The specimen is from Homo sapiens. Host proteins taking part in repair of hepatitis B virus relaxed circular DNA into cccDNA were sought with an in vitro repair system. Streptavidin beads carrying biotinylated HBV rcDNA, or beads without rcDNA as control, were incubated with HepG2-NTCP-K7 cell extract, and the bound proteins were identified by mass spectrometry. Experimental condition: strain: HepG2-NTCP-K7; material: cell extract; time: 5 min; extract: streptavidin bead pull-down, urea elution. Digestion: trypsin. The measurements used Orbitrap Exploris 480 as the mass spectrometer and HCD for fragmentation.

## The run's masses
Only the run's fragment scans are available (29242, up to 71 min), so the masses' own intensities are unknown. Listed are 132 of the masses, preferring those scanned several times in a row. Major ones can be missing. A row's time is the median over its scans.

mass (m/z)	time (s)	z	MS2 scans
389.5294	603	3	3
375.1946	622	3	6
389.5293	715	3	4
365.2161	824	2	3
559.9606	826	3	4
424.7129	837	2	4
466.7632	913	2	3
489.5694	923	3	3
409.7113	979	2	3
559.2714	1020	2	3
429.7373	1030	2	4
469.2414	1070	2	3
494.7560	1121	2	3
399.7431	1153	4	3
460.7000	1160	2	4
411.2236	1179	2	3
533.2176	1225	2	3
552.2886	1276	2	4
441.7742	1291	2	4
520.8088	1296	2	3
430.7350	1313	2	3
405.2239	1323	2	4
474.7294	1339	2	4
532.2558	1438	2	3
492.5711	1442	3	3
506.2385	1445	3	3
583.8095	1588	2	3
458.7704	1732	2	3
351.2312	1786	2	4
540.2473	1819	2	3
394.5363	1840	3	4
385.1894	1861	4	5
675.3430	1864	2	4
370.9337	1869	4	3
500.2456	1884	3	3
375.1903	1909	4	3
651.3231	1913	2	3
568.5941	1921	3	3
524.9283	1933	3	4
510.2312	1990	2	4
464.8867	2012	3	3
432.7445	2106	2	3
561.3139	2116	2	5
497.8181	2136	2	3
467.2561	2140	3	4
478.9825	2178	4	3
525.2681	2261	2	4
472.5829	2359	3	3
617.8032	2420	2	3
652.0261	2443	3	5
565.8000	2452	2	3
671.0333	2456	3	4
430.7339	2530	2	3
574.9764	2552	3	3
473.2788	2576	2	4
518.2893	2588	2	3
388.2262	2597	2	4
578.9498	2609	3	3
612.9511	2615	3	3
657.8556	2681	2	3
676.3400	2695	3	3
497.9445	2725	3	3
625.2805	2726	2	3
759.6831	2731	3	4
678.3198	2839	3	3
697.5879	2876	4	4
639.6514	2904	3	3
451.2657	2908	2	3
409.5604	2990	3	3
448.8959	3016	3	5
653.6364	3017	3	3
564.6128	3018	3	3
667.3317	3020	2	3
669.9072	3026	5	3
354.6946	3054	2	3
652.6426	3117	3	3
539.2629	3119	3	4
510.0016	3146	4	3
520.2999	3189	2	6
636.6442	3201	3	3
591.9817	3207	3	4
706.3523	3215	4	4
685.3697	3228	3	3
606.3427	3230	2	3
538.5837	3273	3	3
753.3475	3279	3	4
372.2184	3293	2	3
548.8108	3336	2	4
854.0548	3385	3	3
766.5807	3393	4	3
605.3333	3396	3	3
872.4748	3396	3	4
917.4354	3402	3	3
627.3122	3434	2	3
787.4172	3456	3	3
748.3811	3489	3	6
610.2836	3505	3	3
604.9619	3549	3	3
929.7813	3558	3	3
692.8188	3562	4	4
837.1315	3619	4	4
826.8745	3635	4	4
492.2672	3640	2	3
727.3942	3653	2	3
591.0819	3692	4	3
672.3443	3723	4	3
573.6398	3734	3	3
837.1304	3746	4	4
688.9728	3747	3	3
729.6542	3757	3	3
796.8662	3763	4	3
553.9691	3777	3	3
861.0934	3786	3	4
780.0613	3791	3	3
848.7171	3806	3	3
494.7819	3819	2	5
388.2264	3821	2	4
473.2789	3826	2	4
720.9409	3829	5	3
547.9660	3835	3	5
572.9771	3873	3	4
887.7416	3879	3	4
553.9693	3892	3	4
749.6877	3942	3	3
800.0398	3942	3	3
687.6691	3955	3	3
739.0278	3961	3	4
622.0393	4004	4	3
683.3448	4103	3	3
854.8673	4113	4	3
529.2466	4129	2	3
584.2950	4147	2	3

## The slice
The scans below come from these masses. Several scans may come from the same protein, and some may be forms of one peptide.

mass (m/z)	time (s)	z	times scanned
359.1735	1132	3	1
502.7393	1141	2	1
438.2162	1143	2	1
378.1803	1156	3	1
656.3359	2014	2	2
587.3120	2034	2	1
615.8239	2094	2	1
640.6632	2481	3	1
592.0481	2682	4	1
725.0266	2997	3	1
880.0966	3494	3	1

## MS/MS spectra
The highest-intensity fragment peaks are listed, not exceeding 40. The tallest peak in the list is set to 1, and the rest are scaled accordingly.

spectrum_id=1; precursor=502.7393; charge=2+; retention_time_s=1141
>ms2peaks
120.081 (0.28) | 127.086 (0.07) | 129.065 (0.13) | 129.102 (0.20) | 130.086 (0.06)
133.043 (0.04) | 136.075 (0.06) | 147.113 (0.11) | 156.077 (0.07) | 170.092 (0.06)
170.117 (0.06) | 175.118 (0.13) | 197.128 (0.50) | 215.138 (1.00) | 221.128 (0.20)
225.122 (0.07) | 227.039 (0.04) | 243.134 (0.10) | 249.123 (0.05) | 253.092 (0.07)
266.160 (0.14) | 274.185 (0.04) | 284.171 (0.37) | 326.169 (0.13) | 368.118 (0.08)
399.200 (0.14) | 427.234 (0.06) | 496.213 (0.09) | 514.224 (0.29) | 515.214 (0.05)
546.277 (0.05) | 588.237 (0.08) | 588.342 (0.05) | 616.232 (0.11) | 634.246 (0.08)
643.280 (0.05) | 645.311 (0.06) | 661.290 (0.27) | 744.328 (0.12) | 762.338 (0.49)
Interpreted peaks: 120.08 [immonium F], 129.10 [y1-H2O], 130.09 [y1-NH3], 147.11 [y1], 215.14 [a2], 221.13 [TF-CO internal], 225.12 [b2-H2O], 243.13 [b2], 249.12 [TF internal], 253.09 [DH internal], 266.16 [y2-H2O], 284.17 [y2], 326.17 [b3-H2O], 368.12 [DDH internal], 399.20 [y3], 496.21 [y4-H2O], 514.22 [y4], 643.28 [y5-H2O], 661.29 [y5], 744.33 [y6-H2O], 762.34 [y6]
Rank 1: EITFDDHK - confident
Protein: Filamin-B (FLNB, O75369)

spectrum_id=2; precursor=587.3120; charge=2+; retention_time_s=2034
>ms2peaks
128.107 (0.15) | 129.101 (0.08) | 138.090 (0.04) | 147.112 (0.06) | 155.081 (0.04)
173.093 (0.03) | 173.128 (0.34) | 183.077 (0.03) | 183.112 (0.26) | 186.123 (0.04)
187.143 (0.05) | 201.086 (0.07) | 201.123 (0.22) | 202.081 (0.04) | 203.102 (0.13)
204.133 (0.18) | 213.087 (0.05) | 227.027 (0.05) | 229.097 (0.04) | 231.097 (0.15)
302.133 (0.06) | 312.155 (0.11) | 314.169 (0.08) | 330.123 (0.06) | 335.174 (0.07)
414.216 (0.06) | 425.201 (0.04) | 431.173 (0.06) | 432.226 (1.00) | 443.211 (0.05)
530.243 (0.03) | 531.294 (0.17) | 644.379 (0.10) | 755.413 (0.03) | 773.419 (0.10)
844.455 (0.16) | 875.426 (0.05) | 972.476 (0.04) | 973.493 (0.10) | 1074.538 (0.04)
Interpreted peaks: 129.10 [y1-H2O], 147.11 [y1], 173.09 [EA-CO internal], 173.13 [a2], 183.08 [EA-H2O internal], 183.11 [b2-H2O], 186.12 [y2-H2O], 201.09 [EA internal], 201.12 [b2], 203.10 [TE-CO internal], 204.13 [y2], 213.09 [TE-H2O internal], 229.10 [PM internal], 231.10 [TE internal], 302.13 [TEA internal], 312.16 [b3-H2O], 314.17 [AEI internal], 335.17 [y3], 414.22 [y8-NH3(2+)], 431.17 [TEAE internal], 432.23 [y4], 443.21 [EAEI internal], 530.24 [b5], 531.29 [y5], 644.38 [y6], 755.41 [y7-H2O], 773.42 [y7], 844.46 [y8], 973.49 [y9], 1074.54 [y10]
Rank 1: VTEAEIVPMGK - confident
Protein: Filamin-B (FLNB, O75369)

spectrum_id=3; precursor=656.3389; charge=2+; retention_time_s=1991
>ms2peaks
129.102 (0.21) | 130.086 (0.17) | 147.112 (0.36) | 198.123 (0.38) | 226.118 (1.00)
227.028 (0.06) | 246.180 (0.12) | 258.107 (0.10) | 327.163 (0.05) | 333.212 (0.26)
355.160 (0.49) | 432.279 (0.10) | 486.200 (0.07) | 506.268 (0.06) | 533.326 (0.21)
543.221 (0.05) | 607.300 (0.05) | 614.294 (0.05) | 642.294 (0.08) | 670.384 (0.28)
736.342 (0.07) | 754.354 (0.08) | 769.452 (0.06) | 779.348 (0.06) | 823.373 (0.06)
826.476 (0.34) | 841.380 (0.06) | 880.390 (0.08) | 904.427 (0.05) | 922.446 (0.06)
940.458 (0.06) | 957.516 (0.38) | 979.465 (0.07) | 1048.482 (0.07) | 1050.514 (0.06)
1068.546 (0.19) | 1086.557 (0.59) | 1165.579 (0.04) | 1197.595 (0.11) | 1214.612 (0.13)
Interpreted peaks: 129.10 [y1-H2O], 130.09 [y1-NH3], 147.11 [y1], 198.12 [a2], 226.12 [b2], 246.18 [y2], 258.11 [QE internal], 327.16 [a3], 333.21 [y3], 355.16 [b3], 432.28 [y4], 486.20 [b4], 533.33 [y5], 543.22 [b5], 614.29 [a6], 642.29 [b6], 670.38 [y6], 769.45 [y7], 779.35 [b7], 826.48 [y8], 880.39 [b8], 957.52 [y9], 979.47 [b9], 1048.48 [b10-H2O], 1068.55 [y10-H2O], 1086.56 [y10], 1197.60 [y11-NH3], 1214.61 [y11]
Rank 1: PQEMGVHTVSVK - confident
Protein: Filamin-B (FLNB, O75369)

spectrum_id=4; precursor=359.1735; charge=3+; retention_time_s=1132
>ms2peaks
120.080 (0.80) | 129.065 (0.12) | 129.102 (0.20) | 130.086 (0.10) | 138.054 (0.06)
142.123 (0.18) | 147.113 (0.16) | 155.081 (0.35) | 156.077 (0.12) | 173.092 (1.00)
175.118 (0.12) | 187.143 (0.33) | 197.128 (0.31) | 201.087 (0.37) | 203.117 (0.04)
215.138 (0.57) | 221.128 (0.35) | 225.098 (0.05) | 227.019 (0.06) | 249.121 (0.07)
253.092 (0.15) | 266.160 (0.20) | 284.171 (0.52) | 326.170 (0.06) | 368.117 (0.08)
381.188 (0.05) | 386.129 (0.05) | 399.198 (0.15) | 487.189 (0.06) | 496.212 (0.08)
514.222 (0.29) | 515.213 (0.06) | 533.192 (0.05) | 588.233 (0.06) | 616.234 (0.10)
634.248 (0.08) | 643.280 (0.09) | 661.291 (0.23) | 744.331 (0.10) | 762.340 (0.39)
Relative to scan 1, the neutral mass is about 71.03 Da heavier. The peaks in common include scan 1's y1, y2, y3, y4, y5 and y6.
Interpreted peaks: 120.08 [immonium F], 129.10 [y1-H2O], 130.09 [y1-NH3], 147.11 [y1], 173.09 [a2], 187.14 [IT-CO internal], 197.13 [IT-H2O internal], 201.09 [b2], 215.14 [IT internal], 221.13 [TF-CO internal], 225.10 [DH-CO internal], 249.12 [TF internal], 253.09 [DH internal], 266.16 [y2-H2O], 284.17 [y2], 368.12 [DDH internal], 381.19 [y3-H2O], 399.20 [y3], 496.21 [y4-H2O], 514.22 [y4], 643.28 [y5-H2O], 661.29 [y5], 744.33 [y6-H2O], 762.34 [y6]
Rank 1: AEITFDDHK - confident
Protein: Filamin-B (FLNB, O75369)

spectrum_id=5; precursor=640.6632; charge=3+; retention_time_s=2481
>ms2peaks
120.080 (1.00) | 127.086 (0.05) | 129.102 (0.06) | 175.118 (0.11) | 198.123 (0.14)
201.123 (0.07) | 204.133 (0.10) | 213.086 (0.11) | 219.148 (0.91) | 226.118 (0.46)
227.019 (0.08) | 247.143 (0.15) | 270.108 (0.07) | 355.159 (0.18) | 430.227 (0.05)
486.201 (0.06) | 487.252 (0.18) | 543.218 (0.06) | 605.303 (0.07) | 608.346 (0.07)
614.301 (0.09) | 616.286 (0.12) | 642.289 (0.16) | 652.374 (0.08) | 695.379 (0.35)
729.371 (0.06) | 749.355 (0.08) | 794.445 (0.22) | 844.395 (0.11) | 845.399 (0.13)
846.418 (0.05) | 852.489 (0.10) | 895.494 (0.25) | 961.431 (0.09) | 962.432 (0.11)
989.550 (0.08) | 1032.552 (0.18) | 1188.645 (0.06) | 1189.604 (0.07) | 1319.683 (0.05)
Interpreted peaks: 120.08 [immonium F], 175.12 [y1], 198.12 [PQ-CO internal], 201.12 [TV internal], 219.15 [a2], 226.12 [PQ internal], 247.14 [b2], 355.16 [PQE internal], 486.20 [PQEM internal], 543.22 [PQEMG internal], 608.35 [y4], 642.29 [PQEMGV internal], 695.38 [y5], 794.45 [y6], 895.49 [y7], 1032.55 [y8], 1188.65 [y10], 1319.68 [y11]
Rank 1: FVPQEMGVHTVSVK[+43.0058]YR - fairly confident
Protein: Filamin-B (FLNB, O75369)

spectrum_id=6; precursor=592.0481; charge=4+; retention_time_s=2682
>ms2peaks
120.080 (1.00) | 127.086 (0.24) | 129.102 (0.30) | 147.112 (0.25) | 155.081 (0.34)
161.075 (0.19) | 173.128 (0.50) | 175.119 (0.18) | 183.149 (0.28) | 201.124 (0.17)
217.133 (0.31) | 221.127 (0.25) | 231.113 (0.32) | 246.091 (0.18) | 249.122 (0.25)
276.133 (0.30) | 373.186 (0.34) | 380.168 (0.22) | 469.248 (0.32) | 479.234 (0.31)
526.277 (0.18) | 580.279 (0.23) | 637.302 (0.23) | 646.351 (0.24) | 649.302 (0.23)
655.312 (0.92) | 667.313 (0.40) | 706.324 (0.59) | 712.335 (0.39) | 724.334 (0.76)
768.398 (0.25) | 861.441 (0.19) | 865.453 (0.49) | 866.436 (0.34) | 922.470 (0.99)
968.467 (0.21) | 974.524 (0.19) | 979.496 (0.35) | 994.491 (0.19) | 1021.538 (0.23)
Interpreted peaks: 120.08 [immonium F], 127.09 [GP-CO internal], 129.10 [y1-H2O], 147.11 [y1], 155.08 [GP internal], 173.13 [VT-CO internal], 201.12 [VT internal], 221.13 [FT-CO internal], 231.11 [b4-H2O(2+)], 249.12 [FT internal], 276.13 [FQ internal], 373.19 [PFQ internal], 380.17 [b3], 469.25 [y5], 479.23 [b4], 580.28 [b5], 637.30 [b6], 655.31 [y7], 706.32 [b7-H2O], 724.33 [b7], 768.40 [y8], 865.45 [y9], 922.47 [y10], 1021.54 [y11]
Rank 1: [+57.0215]-GQHVTGSPFQFTVGPLGEGGAHK - tentative; alternatively GQH[+57.0215]VTGSPFQFTVGPLGEGGAHK - doubtful
Protein: Filamin-B (FLNB, O75369), if the peptide is right

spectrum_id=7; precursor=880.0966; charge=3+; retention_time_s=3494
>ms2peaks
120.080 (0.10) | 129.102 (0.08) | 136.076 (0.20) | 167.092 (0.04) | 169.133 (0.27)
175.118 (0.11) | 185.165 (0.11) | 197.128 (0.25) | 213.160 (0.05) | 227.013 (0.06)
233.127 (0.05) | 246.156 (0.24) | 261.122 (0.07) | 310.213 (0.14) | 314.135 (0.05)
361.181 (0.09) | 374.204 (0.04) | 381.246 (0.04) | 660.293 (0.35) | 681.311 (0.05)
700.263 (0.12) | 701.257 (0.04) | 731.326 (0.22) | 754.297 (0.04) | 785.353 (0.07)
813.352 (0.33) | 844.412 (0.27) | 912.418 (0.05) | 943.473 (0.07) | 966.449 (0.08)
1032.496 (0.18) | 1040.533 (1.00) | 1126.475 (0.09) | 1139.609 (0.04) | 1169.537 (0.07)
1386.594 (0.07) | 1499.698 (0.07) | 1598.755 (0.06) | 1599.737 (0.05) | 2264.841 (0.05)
Interpreted peaks: 120.08 [immonium F], 136.08 [immonium Y], 169.13 [VP-CO internal], 175.12 [y1], 185.17 [LV-CO internal], 197.13 [VP internal], 213.16 [LV internal], 233.13 [PY-CO internal], 246.16 [y2], 261.12 [PY internal], 310.21 [LVP internal], 314.14 [PES internal], 361.18 [y3], 374.20 [PYL internal], 381.25 [PVIA internal], 660.29 [y6], 700.26 [b5], 731.33 [y7], 785.35 [a6], 813.35 [b6], 844.41 [y8], 943.47 [y9], 1040.53 [y10], 1126.48 [b9], 1139.61 [y11], 1386.59 [b11], 1598.76 [b13]
Rank 1: [+57.0215]-FNDEHIPESPYLVPVIAPSDDAR - tentative; alternatively FNDEH[+57.0215]IPESPYLVPVIAPSDDAR - doubtful
Protein: Filamin-B (FLNB, O75369), if the peptide is right

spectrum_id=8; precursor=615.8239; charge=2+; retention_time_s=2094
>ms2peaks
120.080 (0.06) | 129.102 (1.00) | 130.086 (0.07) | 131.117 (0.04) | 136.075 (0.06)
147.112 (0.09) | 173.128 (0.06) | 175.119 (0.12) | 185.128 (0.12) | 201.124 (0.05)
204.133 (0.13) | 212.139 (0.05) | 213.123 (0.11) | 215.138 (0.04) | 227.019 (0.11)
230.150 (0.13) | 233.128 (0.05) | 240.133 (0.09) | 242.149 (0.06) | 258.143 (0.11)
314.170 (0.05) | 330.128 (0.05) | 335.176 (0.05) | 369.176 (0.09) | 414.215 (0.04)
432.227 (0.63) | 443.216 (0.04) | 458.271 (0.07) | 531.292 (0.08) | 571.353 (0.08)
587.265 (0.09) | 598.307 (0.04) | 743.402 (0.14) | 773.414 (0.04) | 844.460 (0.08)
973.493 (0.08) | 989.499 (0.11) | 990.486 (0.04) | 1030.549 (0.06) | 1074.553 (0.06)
Relative to scan 2, the neutral mass is about 57.02 Da heavier. Recurring here: that scan's y2, y3, y4, y5, y7, y8, y9 and y10. Shifted by that mass: scan 2's b2 to 258.14, b5 to 587.27.
Interpreted peaks: 129.10 [a1], 130.09 [y1-NH3], 147.11 [y1], 204.13 [y2], 230.15 [a2], 240.13 [b2-H2O], 258.14 [b2], 314.17 [AEI internal], 330.13 [EAE internal], 335.18 [y3], 369.18 [b3-H2O], 414.22 [y8-NH3(2+)], 432.23 [y4], 531.29 [y5], 587.27 [b5], 773.41 [y7], 844.46 [y8], 973.49 [y9], 1074.55 [y10]
Rank 1: [+57.0215]-VTEAEIVPMGK - fairly confident
Protein: Filamin-B (FLNB, O75369)

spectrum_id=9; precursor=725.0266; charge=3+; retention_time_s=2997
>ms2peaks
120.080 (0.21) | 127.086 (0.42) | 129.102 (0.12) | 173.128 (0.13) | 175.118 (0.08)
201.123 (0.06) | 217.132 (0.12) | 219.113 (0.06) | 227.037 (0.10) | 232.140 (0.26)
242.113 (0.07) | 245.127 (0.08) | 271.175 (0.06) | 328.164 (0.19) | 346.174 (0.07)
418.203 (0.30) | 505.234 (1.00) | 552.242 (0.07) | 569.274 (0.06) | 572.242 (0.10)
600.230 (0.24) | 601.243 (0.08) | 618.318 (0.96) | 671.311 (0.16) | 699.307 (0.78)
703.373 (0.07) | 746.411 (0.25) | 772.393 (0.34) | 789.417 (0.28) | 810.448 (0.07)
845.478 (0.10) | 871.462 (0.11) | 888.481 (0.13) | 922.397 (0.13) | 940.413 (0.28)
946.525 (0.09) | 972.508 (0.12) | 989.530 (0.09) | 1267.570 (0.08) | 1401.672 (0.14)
Interpreted peaks: 120.08 [immonium F], 173.13 [TV-CO internal], 175.12 [y1], 201.12 [TV internal], 217.13 [PF-CO internal], 219.11 [b2], 232.14 [y2], 242.11 [PGS internal], 245.13 [PF internal], 271.18 [VK[+43.0058] internal], 328.16 [PFT-H2O internal], 346.17 [PFT internal], 418.20 [y4], 505.23 [y5], 618.32 [y6], 671.31 [a6], 699.31 [b6], 772.39 [y7-NH3], 789.42 [y7], 871.46 [y8-NH3], 888.48 [y8], 922.40 [b9-H2O], 940.41 [b9], 972.51 [y9-NH3], 989.53 [y9], 1267.57 [b12-H2O]
Rank 1: FADEHVPGSPFTVK[+43.0058]ISGEGR - fairly confident
Protein: Filamin-B (FLNB, O75369)

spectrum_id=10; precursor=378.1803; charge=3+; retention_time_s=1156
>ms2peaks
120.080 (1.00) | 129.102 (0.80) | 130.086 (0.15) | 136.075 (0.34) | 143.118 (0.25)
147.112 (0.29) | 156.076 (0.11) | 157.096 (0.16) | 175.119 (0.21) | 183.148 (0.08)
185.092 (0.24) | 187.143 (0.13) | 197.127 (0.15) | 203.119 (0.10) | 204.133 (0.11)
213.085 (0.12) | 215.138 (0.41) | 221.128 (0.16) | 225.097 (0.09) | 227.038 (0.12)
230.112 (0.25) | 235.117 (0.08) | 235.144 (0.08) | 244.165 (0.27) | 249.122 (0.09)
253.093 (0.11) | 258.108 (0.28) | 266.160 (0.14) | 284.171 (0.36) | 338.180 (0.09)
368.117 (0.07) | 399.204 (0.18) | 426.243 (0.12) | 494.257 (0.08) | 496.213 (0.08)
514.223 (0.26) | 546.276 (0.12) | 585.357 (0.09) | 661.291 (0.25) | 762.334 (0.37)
Relative to scan 4, the neutral mass is about 57.02 Da heavier. Recurring here: that scan's y1, y2, y4, y5 and y6. Moved by the same mass: that scan's b2 to 258.11.
Interpreted peaks: 120.08 [immonium F], 129.10 [y1-H2O], 130.09 [y1-NH3], 147.11 [y1], 187.14 [IT-CO internal], 197.13 [IT-H2O internal], 215.14 [IT internal], 221.13 [TF-CO internal], 225.10 [DH-CO internal], 230.11 [a2], 249.12 [TF internal], 253.09 [DH internal], 258.11 [b2], 266.16 [y2-H2O], 284.17 [y2], 368.12 [DDH internal], 496.21 [y4-H2O], 514.22 [y4], 661.29 [y5], 762.33 [y6]
Rank 1: [+57.0215]-AEITFDDHK - leaning
Protein: Filamin-B (FLNB, O75369), if the peptide is right

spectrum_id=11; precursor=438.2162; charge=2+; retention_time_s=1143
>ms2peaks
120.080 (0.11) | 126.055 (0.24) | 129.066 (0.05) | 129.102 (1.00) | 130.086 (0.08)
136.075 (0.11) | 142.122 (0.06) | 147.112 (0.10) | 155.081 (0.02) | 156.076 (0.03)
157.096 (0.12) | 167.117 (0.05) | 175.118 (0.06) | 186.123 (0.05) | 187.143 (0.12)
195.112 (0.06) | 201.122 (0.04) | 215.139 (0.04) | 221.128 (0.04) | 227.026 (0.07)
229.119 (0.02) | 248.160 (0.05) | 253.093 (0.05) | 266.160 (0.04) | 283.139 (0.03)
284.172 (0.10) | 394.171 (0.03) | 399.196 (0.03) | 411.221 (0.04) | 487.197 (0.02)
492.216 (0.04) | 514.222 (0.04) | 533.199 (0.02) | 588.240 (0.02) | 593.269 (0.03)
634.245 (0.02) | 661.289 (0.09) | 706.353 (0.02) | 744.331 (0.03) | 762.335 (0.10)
Relative to scan 1, this peptide measures about 129.05 Da lighter. Shared peaks include that scan's y1, y2, y3, y4, y5 and y6.
Interpreted peaks: 120.08 [immonium F], 129.10 [y1-H2O], 130.09 [y1-NH3], 147.11 [y1], 187.14 [a2], 215.14 [b2], 266.16 [y2-H2O], 284.17 [y2], 399.20 [y3], 514.22 [y4], 661.29 [y5], 744.33 [y6-H2O], 762.34 [y6]
Rank 1: ITFDDHK - confident
Protein: Filamin-B (FLNB, O75369)

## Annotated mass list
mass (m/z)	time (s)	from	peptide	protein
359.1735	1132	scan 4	AEITFDDHK	FLNB
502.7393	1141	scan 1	EITFDDHK	FLNB
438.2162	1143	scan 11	ITFDDHK	FLNB
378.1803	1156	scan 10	[+57.0215]-AEITFDDHK (uncertain)	FLNB, if the peptide is right
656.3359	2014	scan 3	PQEMGVHTVSVK	FLNB
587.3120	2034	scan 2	VTEAEIVPMGK	FLNB
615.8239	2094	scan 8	[+57.0215]-VTEAEIVPMGK	FLNB
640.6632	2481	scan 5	FVPQEMGVHTVSVK[+43.0058]YR	FLNB
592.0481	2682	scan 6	[+57.0215]-GQHVTGSPFQFTVGPLGEGGAHK (uncertain)	FLNB, if the peptide is right
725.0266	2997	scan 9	FADEHVPGSPFTVK[+43.0058]ISGEGR	FLNB
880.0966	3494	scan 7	[+57.0215]-FNDEHIPESPYLVPVIAPSDDAR (uncertain)	FLNB, if the peptide is right

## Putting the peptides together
- Scans 1, 2, 3, 4, 5, 8, 9 and 11: 7 peptides of Filamin-B (FLNB, O75369). These scans cover residues 2075-2094, 2140-2150, 2157-2172 and 2236-2244 of its 2602 residues. Scans 6, 7 and 10 may belong here too.